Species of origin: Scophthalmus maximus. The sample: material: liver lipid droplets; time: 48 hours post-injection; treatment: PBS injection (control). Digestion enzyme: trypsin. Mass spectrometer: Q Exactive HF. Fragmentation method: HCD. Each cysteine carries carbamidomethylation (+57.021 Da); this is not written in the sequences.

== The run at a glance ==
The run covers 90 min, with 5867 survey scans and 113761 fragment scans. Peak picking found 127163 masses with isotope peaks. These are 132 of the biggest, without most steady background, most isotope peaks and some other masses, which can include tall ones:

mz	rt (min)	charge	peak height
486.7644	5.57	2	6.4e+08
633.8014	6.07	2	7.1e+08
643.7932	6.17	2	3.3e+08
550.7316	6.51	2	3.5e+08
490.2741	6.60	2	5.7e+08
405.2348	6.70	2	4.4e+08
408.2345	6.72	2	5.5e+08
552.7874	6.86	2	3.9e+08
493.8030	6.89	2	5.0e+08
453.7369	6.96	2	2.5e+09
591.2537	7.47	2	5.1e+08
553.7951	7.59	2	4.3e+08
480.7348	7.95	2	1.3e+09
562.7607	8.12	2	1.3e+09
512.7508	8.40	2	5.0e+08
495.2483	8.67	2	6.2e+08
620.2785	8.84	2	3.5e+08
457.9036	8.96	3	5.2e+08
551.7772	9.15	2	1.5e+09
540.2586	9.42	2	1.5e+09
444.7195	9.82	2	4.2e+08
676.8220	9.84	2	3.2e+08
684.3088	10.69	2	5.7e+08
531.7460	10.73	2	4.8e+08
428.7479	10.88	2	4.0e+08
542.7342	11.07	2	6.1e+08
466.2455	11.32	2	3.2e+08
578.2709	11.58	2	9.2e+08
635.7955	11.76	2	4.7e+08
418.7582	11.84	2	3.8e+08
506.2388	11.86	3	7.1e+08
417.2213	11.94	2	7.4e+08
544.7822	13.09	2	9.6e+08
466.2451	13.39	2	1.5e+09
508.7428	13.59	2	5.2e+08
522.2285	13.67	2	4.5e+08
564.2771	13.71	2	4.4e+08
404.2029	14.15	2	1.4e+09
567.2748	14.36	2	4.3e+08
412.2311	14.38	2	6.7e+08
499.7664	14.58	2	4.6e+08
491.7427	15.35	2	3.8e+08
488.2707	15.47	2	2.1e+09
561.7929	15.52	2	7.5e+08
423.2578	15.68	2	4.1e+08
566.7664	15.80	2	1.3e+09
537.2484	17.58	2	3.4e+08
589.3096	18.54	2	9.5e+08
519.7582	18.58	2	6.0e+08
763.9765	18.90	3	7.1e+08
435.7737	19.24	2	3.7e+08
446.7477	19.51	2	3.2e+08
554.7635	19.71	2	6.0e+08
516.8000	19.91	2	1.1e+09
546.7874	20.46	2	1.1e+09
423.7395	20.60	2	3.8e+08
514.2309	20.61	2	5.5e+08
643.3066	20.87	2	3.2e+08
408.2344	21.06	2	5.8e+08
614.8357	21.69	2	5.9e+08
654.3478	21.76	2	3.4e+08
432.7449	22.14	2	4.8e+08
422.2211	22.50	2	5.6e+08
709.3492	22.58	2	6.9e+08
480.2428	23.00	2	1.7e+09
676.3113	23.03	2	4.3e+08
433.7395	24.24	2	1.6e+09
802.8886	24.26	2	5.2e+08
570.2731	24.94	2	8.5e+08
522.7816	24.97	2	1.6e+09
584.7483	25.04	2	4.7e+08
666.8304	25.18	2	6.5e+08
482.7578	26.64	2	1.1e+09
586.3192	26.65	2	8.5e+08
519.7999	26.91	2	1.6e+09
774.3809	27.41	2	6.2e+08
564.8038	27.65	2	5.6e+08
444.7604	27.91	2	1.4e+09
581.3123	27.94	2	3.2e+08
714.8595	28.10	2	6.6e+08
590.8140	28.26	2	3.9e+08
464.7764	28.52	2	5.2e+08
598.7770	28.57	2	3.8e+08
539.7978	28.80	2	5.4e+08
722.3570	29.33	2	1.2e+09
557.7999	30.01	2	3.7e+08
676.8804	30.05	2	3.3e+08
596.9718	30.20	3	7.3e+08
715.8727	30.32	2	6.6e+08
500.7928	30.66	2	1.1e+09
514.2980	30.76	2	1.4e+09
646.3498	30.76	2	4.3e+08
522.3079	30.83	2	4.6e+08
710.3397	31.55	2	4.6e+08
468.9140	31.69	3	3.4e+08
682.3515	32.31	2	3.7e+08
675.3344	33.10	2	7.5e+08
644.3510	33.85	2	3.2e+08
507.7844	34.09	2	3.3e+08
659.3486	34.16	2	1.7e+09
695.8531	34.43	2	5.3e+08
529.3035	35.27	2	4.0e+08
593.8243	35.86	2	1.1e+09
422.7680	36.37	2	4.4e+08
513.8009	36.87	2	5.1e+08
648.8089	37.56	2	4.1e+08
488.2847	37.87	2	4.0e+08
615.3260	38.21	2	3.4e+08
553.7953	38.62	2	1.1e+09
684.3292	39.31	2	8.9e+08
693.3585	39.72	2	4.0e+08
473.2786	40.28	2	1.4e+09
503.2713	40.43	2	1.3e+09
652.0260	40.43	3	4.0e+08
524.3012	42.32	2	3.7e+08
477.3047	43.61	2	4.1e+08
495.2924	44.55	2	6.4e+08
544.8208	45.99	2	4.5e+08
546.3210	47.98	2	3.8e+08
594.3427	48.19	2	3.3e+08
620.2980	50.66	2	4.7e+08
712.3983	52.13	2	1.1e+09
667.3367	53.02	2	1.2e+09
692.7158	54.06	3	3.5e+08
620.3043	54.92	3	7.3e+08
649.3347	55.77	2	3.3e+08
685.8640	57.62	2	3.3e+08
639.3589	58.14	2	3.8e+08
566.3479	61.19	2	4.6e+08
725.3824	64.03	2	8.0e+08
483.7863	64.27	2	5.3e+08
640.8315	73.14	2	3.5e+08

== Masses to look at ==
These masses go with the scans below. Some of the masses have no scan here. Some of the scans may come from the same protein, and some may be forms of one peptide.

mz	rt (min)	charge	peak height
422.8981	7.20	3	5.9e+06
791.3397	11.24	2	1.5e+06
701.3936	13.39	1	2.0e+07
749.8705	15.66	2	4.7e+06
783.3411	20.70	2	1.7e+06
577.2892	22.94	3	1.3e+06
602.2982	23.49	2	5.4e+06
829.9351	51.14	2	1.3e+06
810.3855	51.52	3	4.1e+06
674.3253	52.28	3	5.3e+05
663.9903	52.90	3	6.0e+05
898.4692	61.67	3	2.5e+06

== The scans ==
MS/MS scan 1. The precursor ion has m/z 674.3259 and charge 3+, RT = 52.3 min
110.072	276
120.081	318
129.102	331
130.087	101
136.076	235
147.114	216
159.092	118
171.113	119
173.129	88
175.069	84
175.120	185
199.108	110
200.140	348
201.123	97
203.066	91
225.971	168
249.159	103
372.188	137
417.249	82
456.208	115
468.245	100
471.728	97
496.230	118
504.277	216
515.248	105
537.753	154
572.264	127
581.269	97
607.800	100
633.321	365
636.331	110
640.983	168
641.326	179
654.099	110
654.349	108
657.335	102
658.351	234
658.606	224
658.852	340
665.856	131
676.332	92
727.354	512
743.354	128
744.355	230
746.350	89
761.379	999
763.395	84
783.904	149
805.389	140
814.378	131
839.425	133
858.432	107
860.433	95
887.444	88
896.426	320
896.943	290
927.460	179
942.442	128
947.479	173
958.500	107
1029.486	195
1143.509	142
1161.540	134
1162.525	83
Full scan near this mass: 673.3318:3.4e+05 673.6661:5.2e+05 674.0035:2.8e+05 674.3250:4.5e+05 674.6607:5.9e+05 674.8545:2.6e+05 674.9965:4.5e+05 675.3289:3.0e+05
Suggested sequence: KERNTDQASMPENTAAQK at M+2 (medium, 75%)
Peak assignments:
110.072	276	?
120.081	318	?
129.102	331	y1-H2O
130.087	101	y1-NH3
136.076	235	?
147.114	216	y1
159.092	118	?
171.113	119	?
173.129	88	?
175.069	84	?
175.120	185	?
199.108	110	?
200.140	348	?
201.123	97	?
203.066	91	?
225.971	168	?
249.159	103	?
372.188	137	y7-H2O++
417.249	82	y4
456.208	115	?
468.245	100	?
471.728	97	?
496.230	118	?
504.277	216	?
515.248	105	?
537.753	154	?
572.264	127	b10-H2O++
581.269	97	b10++
607.800	100	?
633.321	365	?
636.331	110	?
640.983	168	?
641.326	179	?
654.099	110	?
654.349	108	?
657.335	102	?
658.351	234	?
658.606	224	?
658.852	340	?
665.856	131	?
676.332	92	?
727.354	512	?
743.354	128	y7-H2O
744.355	230	b6
746.350	89	y14++
761.379	999	y7
763.395	84	?
783.904	149	?
805.389	140	?
814.378	131	?
839.425	133	?
858.432	107	y8
860.433	95	?
887.444	88	?
896.426	320	?
896.943	290	?
927.460	179	?
942.442	128	?
947.479	173	?
958.500	107	?
1029.486	195	?
1143.509	142	b10-H2O
1161.540	134	b10
1162.525	83	?

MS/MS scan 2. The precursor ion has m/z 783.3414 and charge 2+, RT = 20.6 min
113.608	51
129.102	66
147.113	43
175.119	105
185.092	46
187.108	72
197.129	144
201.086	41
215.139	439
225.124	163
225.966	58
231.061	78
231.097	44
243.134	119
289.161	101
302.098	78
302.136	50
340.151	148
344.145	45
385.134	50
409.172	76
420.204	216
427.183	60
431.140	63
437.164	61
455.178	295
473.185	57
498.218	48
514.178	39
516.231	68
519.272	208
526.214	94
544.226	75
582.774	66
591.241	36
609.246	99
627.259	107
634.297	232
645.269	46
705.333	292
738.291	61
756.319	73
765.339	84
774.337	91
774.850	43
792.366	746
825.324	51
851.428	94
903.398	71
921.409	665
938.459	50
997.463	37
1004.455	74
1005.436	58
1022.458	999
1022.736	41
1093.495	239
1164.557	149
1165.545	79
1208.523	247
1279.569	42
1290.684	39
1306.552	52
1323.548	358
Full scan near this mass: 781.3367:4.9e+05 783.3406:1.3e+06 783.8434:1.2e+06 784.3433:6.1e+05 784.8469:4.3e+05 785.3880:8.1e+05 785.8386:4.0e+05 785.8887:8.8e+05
Suggested sequence: ELDDATESADVMNR (high, 99%)
Peak assignments:
113.608	51	?
129.102	66	?
147.113	43	?
175.119	105	y1
185.092	46	?
187.108	72	?
197.129	144	?
201.086	41	?
215.139	439	a2
225.124	163	b2-H2O
225.966	58	?
231.061	78	int(DD)
231.097	44	int(TE)
243.134	119	b2
289.161	101	y2
302.098	78	int(DDA)
302.136	50	int(ATE)
340.151	148	b3-H2O
344.145	45	int(LDD)
385.134	50	?
409.172	76	?
420.204	216	y3
427.183	60	?
431.140	63	?
437.164	61	?
455.178	295	b4-H2O
473.185	57	b4
498.218	48	?
514.178	39	?
516.231	68	a5
519.272	208	y4
526.214	94	b5-H2O
544.226	75	b5
582.774	66	?
591.241	36	?
609.246	99	?
627.259	107	b6-H2O
634.297	232	y5
645.269	46	b6
705.333	292	y6
738.291	61	?
756.319	73	?
765.339	84	?
774.337	91	precursor-H2O++
774.850	43	?
792.366	746	y7
825.324	51	?
851.428	94	?
903.398	71	y8-H2O
921.409	665	y8
938.459	50	?
997.463	37	?
1004.455	74	y9-H2O
1005.436	58	y9-NH3
1022.458	999	y9
1022.736	41	?
1093.495	239	y10
1164.557	149	?
1165.545	79	?
1208.523	247	y11
1279.569	42	?
1290.684	39	?
1306.552	52	?
1323.548	358	y12

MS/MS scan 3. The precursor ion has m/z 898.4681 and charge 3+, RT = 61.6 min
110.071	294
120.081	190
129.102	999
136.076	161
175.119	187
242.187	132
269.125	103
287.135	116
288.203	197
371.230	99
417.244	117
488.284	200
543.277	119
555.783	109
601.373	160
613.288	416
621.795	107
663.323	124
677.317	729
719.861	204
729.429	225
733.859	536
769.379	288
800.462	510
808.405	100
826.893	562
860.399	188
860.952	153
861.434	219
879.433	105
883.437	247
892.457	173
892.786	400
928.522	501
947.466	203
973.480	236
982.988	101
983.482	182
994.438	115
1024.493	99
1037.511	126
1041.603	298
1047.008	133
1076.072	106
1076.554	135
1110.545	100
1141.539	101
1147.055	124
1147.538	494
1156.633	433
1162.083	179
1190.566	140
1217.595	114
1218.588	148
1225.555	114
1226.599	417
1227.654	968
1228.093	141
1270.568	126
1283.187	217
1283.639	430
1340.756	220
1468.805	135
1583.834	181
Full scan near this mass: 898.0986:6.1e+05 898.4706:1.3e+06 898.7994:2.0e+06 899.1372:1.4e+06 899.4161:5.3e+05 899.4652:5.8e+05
Suggested sequence: KLEGDSTELHDQIADLQAQIAELR (fairly high, 90%)
Peak assignments:
110.071	294	imm H
120.081	190	?
129.102	999	?
136.076	161	?
175.119	187	y1
242.187	132	b2
269.125	103	?
287.135	116	?
288.203	197	y2
371.230	99	b3
417.244	117	y3
488.284	200	y4
543.277	119	b5
555.783	109	b10++
601.373	160	y5
613.288	416	b11++
621.795	107	?
663.323	124	?
677.317	729	b12++
719.861	204	?
729.429	225	y6
733.859	536	b13++
769.379	288	b14++
800.462	510	y7
808.405	100	?
826.893	562	b15++
860.399	188	b8
860.952	153	y15++
861.434	219	?
879.433	105	?
883.437	247	b16++
892.457	173	precursor-H2O+++
892.786	400	precursor-NH3+++
928.522	501	y8
947.466	203	b17++
973.480	236	b9
982.988	101	b18++
983.482	182	b18++ isotope
994.438	115	?
1024.493	99	?
1037.511	126	?
1041.603	298	y9
1047.008	133	b19++
1076.072	106	?
1076.554	135	?
1110.545	100	b10
1141.539	101	?
1147.055	124	?
1147.538	494	?
1156.633	433	y10
1162.083	179	y21++
1190.566	140	?
1217.595	114	y22-H2O++
1218.588	148	?
1225.555	114	b11
1226.599	417	y22++
1227.654	968	y11
1228.093	141	?
1270.568	126	?
1283.187	217	?
1283.639	430	?
1340.756	220	y12
1468.805	135	y13
1583.834	181	y14

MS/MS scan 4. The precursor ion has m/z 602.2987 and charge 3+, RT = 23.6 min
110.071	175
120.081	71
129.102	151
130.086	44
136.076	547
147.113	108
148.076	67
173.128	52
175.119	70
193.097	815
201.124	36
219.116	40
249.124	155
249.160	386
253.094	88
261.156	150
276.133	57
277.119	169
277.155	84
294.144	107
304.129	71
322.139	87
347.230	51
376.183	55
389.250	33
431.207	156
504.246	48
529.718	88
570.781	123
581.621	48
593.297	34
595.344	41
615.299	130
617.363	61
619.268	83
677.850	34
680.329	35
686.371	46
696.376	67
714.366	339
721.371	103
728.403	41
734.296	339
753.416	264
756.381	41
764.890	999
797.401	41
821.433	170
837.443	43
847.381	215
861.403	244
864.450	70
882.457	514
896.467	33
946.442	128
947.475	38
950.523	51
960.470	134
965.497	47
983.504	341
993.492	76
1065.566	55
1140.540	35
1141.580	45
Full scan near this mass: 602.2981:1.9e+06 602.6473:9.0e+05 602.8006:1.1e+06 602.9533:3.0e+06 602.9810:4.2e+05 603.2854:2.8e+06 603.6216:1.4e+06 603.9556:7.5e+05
Suggested sequence: KLEEDVLLMDDQN(+0.98)NK (low, 50%)
Peak assignments:
110.071	175	?
120.081	71	?
129.102	151	y1-H2O
130.086	44	y1-NH3
136.076	547	?
147.113	108	y1
148.076	67	?
173.128	52	?
175.119	70	?
193.097	815	?
201.124	36	?
219.116	40	?
249.124	155	?
249.160	386	?
253.094	88	?
261.156	150	y2
276.133	57	?
277.119	169	?
277.155	84	?
294.144	107	?
304.129	71	?
322.139	87	?
347.230	51	?
376.183	55	y3
389.250	33	?
431.207	156	?
504.246	48	y4
529.718	88	?
570.781	123	?
581.621	48	?
593.297	34	?
595.344	41	?
615.299	130	b5
617.363	61	?
619.268	83	y5
677.850	34	?
680.329	35	?
686.371	46	a6
696.376	67	?
714.366	339	b6
721.371	103	?
728.403	41	?
734.296	339	y6
753.416	264	?
756.381	41	?
764.890	999	?
797.401	41	?
821.433	170	?
837.443	43	?
847.381	215	?
861.403	244	?
864.450	70	?
882.457	514	?
896.467	33	?
946.442	128	?
947.475	38	?
950.523	51	?
960.470	134	?
965.497	47	?
983.504	341	?
993.492	76	?
1065.566	55	?
1140.540	35	?
1141.580	45	?

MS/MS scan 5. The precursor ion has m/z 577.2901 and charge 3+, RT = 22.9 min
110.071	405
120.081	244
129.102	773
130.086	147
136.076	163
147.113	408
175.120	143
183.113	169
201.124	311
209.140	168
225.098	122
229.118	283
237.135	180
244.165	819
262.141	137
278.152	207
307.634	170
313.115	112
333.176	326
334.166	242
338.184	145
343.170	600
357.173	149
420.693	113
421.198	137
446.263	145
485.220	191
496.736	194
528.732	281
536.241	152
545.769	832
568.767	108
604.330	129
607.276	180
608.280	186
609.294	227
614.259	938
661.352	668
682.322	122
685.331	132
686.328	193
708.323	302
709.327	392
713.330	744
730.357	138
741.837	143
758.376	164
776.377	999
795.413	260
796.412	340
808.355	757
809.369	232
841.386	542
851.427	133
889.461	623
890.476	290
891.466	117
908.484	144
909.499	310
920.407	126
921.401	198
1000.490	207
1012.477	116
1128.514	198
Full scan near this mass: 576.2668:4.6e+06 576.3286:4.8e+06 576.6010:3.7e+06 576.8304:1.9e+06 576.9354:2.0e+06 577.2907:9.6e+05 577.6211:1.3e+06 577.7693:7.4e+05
Suggested sequence: SHLM(+15.99)EVQLNGGTIADK at M+1 (fairly high, 90%)
Peak assignments:
110.071	405	imm H
120.081	244	?
129.102	773	y1-H2O
130.086	147	y1-NH3
136.076	163	?
147.113	408	y1
175.120	143	?
183.113	169	?
201.124	311	?
209.140	168	?
225.098	122	b2
229.118	283	?
237.135	180	?
244.165	819	?
262.141	137	y2
278.152	207	?
307.634	170	b5++
313.115	112	?
333.176	326	y3
334.166	242	?
338.184	145	b3
343.170	600	?
357.173	149	b6++
420.693	113	?
421.198	137	b7++
446.263	145	y4
485.220	191	b4
496.736	194	?
528.732	281	?
536.241	152	?
545.769	832	?
568.767	108	?
604.330	129	y6
607.276	180	?
608.280	186	?
609.294	227	?
614.259	938	b5
661.352	668	y7
682.322	122	?
685.331	132	a6
686.328	193	a6 isotope
708.323	302	?
709.327	392	?
713.330	744	b6
730.357	138	?
741.837	143	?
758.376	164	y8-NH3
776.377	999	?
795.413	260	?
796.412	340	?
808.355	757	?
809.369	232	?
841.386	542	b7
851.427	133	?
889.461	623	?
890.476	290	b8-CH4SO
891.466	117	?
908.484	144	?
909.499	310	?
920.407	126	?
921.401	198	?
1000.490	207	?
1012.477	116	?
1128.514	198	?
Likely interfering peptide: IDEDKDGFVTAEEMK/3 at m/z 576.27, with b2 229.118, y2 278.152, y4 536.241, y5 607.276, y6 708.323, b8 920.407

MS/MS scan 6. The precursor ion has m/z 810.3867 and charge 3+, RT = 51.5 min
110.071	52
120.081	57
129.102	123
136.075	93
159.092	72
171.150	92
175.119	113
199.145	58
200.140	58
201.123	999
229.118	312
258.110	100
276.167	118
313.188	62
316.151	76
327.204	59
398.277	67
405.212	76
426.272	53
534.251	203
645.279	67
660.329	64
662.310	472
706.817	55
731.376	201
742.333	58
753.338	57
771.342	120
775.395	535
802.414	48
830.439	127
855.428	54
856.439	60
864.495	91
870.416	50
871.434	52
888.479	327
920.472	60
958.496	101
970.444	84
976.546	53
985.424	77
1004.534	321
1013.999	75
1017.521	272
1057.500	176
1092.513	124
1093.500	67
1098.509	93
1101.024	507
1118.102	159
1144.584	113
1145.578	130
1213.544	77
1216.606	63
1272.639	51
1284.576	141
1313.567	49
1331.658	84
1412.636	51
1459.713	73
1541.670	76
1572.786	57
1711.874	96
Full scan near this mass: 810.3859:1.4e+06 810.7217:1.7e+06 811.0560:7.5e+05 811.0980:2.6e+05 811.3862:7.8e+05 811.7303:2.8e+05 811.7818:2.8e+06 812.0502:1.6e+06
Suggested sequence: DLSSTESHLQDAQELLQEETR (high, 99%)
Peak assignments:
110.071	52	imm H
120.081	57	?
129.102	123	?
136.075	93	?
159.092	72	?
171.150	92	?
175.119	113	y1
199.145	58	?
200.140	58	?
201.123	999	a2
229.118	312	b2
258.110	100	int(QE)
276.167	118	y2
313.188	62	?
316.151	76	b3
327.204	59	?
398.277	67	?
405.212	76	y3
426.272	53	?
534.251	203	y4
645.279	67	y5-NH3
660.329	64	?
662.310	472	y5
706.817	55	b13++
731.376	201	?
742.333	58	?
753.338	57	?
771.342	120	b14++
775.395	535	y6
802.414	48	?
830.439	127	?
855.428	54	y14++
856.439	60	?
864.495	91	?
870.416	50	?
871.434	52	?
888.479	327	y7
920.472	60	?
958.496	101	?
970.444	84	b9
976.546	53	?
985.424	77	?
1004.534	321	?
1013.999	75	y17++
1017.521	272	y8
1057.500	176	y18++
1092.513	124	y19-NH3++
1093.500	67	?
1098.509	93	b10
1101.024	507	y19++
1118.102	159	?
1144.584	113	?
1145.578	130	y9
1213.544	77	b11
1216.606	63	y10
1272.639	51	?
1284.576	141	b12
1313.567	49	?
1331.658	84	y11
1412.636	51	b13
1459.713	73	y12
1541.670	76	b14
1572.786	57	y13
1711.874	96	?

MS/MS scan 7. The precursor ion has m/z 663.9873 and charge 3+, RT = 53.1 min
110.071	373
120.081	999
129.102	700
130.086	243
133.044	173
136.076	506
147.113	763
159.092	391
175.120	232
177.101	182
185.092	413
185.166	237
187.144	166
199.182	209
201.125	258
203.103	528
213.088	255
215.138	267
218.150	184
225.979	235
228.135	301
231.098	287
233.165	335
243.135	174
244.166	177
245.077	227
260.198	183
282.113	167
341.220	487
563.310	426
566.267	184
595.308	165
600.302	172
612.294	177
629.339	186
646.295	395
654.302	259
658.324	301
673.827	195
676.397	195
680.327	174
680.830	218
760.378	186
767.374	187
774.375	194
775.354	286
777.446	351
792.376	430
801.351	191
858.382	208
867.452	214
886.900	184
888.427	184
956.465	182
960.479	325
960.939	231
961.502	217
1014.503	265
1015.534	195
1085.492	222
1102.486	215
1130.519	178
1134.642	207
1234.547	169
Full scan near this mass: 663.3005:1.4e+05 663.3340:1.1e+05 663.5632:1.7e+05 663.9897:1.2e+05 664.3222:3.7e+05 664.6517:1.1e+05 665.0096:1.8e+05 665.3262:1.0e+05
Suggested sequence: VQLEELEDELQTTEDAK (fairly high, 90%)
Peak assignments:
110.071	373	?
120.081	999	?
129.102	700	y1-H2O
130.086	243	y1-NH3
133.044	173	?
136.076	506	?
147.113	763	y1
159.092	391	?
175.120	232	?
177.101	182	?
185.092	413	?
185.166	237	?
187.144	166	?
199.182	209	?
201.125	258	y2-NH3
203.103	528	?
213.088	255	?
215.138	267	?
218.150	184	y2
225.979	235	?
228.135	301	b2
231.098	287	?
233.165	335	?
243.135	174	?
244.166	177	?
245.077	227	?
260.198	183	?
282.113	167	?
341.220	487	b3
563.310	426	?
566.267	184	y10-H2O++
595.308	165	?
600.302	172	?
612.294	177	?
629.339	186	?
646.295	395	y6-H2O
654.302	259	?
658.324	301	precursor-NH3+++
673.827	195	?
676.397	195	?
680.327	174	?
680.830	218	?
760.378	186	?
767.374	187	?
774.375	194	y7-H2O
775.354	286	y7-NH3
777.446	351	?
792.376	430	y7
801.351	191	?
858.382	208	?
867.452	214	?
886.900	184	?
888.427	184	y8-NH3
956.465	182	b8
960.479	325	?
960.939	231	?
961.502	217	?
1014.503	265	?
1015.534	195	?
1085.492	222	b9
1102.486	215	?
1130.519	178	?
1134.642	207	?
1234.547	169	?

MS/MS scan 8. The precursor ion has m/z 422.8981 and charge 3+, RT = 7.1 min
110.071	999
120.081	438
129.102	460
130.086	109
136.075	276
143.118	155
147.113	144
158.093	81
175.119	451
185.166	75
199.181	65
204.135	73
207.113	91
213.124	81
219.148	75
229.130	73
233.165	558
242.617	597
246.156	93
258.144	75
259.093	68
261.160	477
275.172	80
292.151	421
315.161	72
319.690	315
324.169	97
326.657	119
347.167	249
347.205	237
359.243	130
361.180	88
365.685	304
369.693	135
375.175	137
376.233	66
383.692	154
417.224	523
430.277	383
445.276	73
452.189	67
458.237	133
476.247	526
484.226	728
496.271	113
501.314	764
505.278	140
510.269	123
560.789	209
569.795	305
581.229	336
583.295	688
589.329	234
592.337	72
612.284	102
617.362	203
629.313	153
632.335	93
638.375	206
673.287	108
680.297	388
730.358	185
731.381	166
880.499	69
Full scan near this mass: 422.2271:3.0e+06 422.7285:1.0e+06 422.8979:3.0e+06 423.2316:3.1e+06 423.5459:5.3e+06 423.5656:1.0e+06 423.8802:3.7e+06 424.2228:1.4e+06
Suggested sequence: KEEELHAALAR (high, 99%)
Peak assignments:
110.071	999	imm H
120.081	438	?
129.102	460	?
130.086	109	?
136.075	276	?
143.118	155	?
147.113	144	?
158.093	81	y1-NH3
175.119	451	y1
185.166	75	?
199.181	65	?
204.135	73	?
207.113	91	?
213.124	81	?
219.148	75	?
229.130	73	y2-NH3
233.165	558	?
242.617	597	?
246.156	93	y2
258.144	75	b2
259.093	68	?
261.160	477	?
275.172	80	?
292.151	421	?
315.161	72	b5++
319.690	315	y6++
324.169	97	?
326.657	119	?
347.167	249	?
347.205	237	?
359.243	130	y3
361.180	88	?
365.685	304	?
369.693	135	?
375.175	137	b6-NH3++
376.233	66	y7++
383.692	154	b6++
417.224	523	precursor-NH3+++
430.277	383	y4
445.276	73	?
452.189	67	?
458.237	133	?
476.247	526	?
484.226	728	?
496.271	113	y9-H2O++
501.314	764	y5
505.278	140	y9++
510.269	123	?
560.789	209	y10-H2O++
569.795	305	y10++
581.229	336	?
583.295	688	?
589.329	234	?
592.337	72	?
612.284	102	b5-NH3
617.362	203	?
629.313	153	b5
632.335	93	?
638.375	206	y6
673.287	108	?
680.297	388	?
730.358	185	?
731.381	166	?
880.499	69	y8

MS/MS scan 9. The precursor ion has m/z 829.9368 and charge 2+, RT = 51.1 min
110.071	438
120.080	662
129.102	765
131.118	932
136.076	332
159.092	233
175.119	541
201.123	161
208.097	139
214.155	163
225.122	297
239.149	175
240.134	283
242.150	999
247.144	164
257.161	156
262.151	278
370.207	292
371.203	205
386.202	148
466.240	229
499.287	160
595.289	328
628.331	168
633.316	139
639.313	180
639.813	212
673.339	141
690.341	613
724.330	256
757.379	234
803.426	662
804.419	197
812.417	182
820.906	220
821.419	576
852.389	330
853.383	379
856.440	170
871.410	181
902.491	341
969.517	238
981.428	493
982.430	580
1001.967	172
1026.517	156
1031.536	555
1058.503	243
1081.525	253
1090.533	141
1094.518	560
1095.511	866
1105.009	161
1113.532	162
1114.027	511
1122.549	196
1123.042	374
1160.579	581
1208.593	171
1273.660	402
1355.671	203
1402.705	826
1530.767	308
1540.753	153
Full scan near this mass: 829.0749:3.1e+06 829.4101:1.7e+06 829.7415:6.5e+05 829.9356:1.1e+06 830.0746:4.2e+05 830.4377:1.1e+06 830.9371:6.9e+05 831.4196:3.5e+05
Suggested sequence: KQELEEVLGELESR (high, 99%)
Peak assignments:
110.071	438	?
120.080	662	?
129.102	765	?
131.118	932	?
136.076	332	?
159.092	233	?
175.119	541	y1
201.123	161	?
208.097	139	?
214.155	163	?
225.122	297	?
239.149	175	b2-H2O
240.134	283	b2-NH3
242.150	999	?
247.144	164	?
257.161	156	b2
262.151	278	y2
370.207	292	?
371.203	205	?
386.202	148	b3
466.240	229	?
499.287	160	b4
595.289	328	?
628.331	168	b5
633.316	139	y5
639.313	180	?
639.813	212	?
673.339	141	?
690.341	613	y6
724.330	256	?
757.379	234	b6
803.426	662	y7
804.419	197	?
812.417	182	?
820.906	220	?
821.419	576	precursor-NH3++
852.389	330	?
853.383	379	?
856.440	170	b7
871.410	181	?
902.491	341	y8
969.517	238	b8
981.428	493	?
982.430	580	?
1001.967	172	?
1026.517	156	?
1031.536	555	y9
1058.503	243	?
1081.525	253	?
1090.533	141	?
1094.518	560	?
1095.511	866	?
1105.009	161	?
1113.532	162	?
1114.027	511	?
1122.549	196	?
1123.042	374	?
1160.579	581	y10
1208.593	171	?
1273.660	402	y11
1355.671	203	?
1402.705	826	y12
1530.767	308	y13
1540.753	153	?
Likely interfering peptide: LQQLFNHTM(+15.99)FILEQEEYQR/3 at m/z 828.40, with b2 242.150, b3 370.207, y3 466.240, y5 724.330, y6 852.389, y7 981.428

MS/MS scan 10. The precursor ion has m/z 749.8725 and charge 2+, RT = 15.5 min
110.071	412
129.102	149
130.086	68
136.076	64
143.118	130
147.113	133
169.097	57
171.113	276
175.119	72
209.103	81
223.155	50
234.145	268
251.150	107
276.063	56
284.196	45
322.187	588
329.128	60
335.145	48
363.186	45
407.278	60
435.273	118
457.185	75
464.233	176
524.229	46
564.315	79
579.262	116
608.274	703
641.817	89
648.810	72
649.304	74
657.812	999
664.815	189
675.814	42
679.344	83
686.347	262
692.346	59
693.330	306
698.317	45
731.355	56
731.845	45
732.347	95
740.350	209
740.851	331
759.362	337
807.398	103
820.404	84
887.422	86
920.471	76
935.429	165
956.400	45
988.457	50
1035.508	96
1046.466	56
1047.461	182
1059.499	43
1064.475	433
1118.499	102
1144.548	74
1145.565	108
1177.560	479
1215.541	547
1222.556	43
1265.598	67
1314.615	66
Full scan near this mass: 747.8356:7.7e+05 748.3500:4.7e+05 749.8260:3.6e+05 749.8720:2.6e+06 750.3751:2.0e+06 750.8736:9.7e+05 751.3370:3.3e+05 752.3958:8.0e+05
Suggested sequence: IAHLEDQLDTESK (high, 99%)
Peak assignments:
110.071	412	imm H
129.102	149	y1-H2O
130.086	68	y1-NH3
136.076	64	?
143.118	130	?
147.113	133	y1
169.097	57	?
171.113	276	?
175.119	72	?
209.103	81	int(AH)
223.155	50	int(HL-CO)
234.145	268	y2
251.150	107	int(HL)
276.063	56	?
284.196	45	?
322.187	588	b3
329.128	60	?
335.145	48	?
363.186	45	y3
407.278	60	a4
435.273	118	b4
457.185	75	?
464.233	176	y4
524.229	46	y9-NH3++
564.315	79	b5
579.262	116	y5
608.274	703	?
641.817	89	?
648.810	72	y11-H2O++
649.304	74	y11-NH3++
657.812	999	y11++
664.815	189	?
675.814	42	?
679.344	83	b6
686.347	262	?
692.346	59	y6
693.330	306	y12++
698.317	45	?
731.355	56	?
731.845	45	?
732.347	95	?
740.350	209	?
740.851	331	?
759.362	337	?
807.398	103	b7
820.404	84	y7
887.422	86	?
920.471	76	?
935.429	165	y8
956.400	45	?
988.457	50	?
1035.508	96	b9
1046.466	56	y9-H2O
1047.461	182	?
1059.499	43	?
1064.475	433	y9
1118.499	102	?
1144.548	74	?
1145.565	108	?
1177.560	479	y10
1215.541	547	?
1222.556	43	?
1265.598	67	b11
1314.615	66	y11

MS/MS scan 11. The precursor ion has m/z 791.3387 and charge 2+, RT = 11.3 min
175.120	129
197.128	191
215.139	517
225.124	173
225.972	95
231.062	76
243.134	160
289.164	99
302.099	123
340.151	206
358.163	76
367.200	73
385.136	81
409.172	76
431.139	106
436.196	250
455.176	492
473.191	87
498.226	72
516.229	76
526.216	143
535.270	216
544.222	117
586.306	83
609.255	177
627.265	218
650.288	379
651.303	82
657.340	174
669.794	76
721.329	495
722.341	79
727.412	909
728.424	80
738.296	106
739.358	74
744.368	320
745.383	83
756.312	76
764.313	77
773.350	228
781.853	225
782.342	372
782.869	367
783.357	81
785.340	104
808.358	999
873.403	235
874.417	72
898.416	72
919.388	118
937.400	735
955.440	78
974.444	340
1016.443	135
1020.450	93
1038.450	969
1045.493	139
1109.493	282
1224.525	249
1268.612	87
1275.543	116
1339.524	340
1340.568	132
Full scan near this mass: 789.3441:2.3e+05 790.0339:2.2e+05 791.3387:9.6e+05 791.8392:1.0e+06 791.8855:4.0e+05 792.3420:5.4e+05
Against scan 2, the neutral mass is about 15.99 Da heavier. Recurring here: scan 2's b2, b4, b5, y1 and y2. Shifted by that mass: that scan's y3 to 436.196, y4 to 535.270, y5 to 650.288, y6 to 721.329, y7 to 808.358.
Suggested sequence: ELDDATESADVM(+15.99)NR (high, 99%)
Peak assignments:
175.120	129	y1
197.128	191	?
215.139	517	a2
225.124	173	b2-H2O
225.972	95	?
231.062	76	int(DD)
243.134	160	b2
289.164	99	y2
302.099	123	int(DDA)
340.151	206	b3-H2O
358.163	76	b3
367.200	73	?
385.136	81	?
409.172	76	?
431.139	106	?
436.196	250	y3
455.176	492	b4-H2O
473.191	87	b4
498.226	72	?
516.229	76	a5
526.216	143	b5-H2O
535.270	216	y4
544.222	117	b5
586.306	83	?
609.255	177	?
627.265	218	b6-H2O
650.288	379	y5
651.303	82	?
657.340	174	?
669.794	76	?
721.329	495	y6
722.341	79	?
727.412	909	?
728.424	80	?
738.296	106	?
739.358	74	?
744.368	320	y7-CH4SO
745.383	83	?
756.312	76	b7-H2O
764.313	77	?
773.350	228	?
781.853	225	?
782.342	372	precursor-H2O++
782.869	367	?
783.357	81	?
785.340	104	?
808.358	999	y7
873.403	235	y8-CH4SO
874.417	72	?
898.416	72	?
919.388	118	y8-H2O
937.400	735	y8
955.440	78	?
974.444	340	?
1016.443	135	?
1020.450	93	y9-H2O
1038.450	969	y9
1045.493	139	y10-CH4SO
1109.493	282	y10
1224.525	249	y11
1268.612	87	?
1275.543	116	y12-CH4SO
1339.524	340	y12
1340.568	132	?

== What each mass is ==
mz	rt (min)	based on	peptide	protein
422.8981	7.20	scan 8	KEEELHAALAR	a variant or close relative of Myosin-9 (A0A8D2ZMV8)
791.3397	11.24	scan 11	ELDDATESADVM(+15.99)NR	a variant or close relative of Myosin-9 (A0A8D2ZMV8)
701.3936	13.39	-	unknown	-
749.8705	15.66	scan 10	IAHLEDQLDTESK	a variant or close relative of Myosin-9 (A0A8D2ZMV8)
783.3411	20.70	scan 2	ELDDATESADVMNR	a variant or close relative of Myosin-9 (A0A8D2ZMV8)
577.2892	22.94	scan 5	SHLM(+15.99)EVQLNGGTIADK at M+1	-
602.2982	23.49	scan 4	KLEEDVLLMDDQN(+0.98)NK (only a guess)	a variant or close relative of Myosin-9 (A0A8D2ZMV8), if the peptide is right
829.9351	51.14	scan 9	KQELEEVLGELESR	a variant or close relative of Myosin-9 (A0A8D2ZMV8)
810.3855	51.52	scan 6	DLSSTESHLQDAQELLQEETR	a variant or close relative of Myosin-9 (A0A8D2ZMV8)
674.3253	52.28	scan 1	KERNTDQASMPENTAAQK at M+2 (uncertain)	a variant or close relative of Myosin-9 (A0A8D2ZMV8), if the peptide is right
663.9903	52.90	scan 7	VQLEELEDELQTTEDAK	a variant or close relative of Myosin-9 (A0A8D2ZMV8)
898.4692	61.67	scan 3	KLEGDSTELHDQIADLQAQIAELR	a variant or close relative of Myosin-9 (A0A8D2ZMV8)

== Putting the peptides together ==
- Scans 2, 3, 6, 7, 8, 9, 10 and 11: 7 peptides of Myosin-9 (LOC118288546, A0A8D2ZMV8) or of its close relatives. Scans 1 and 4 may belong here too.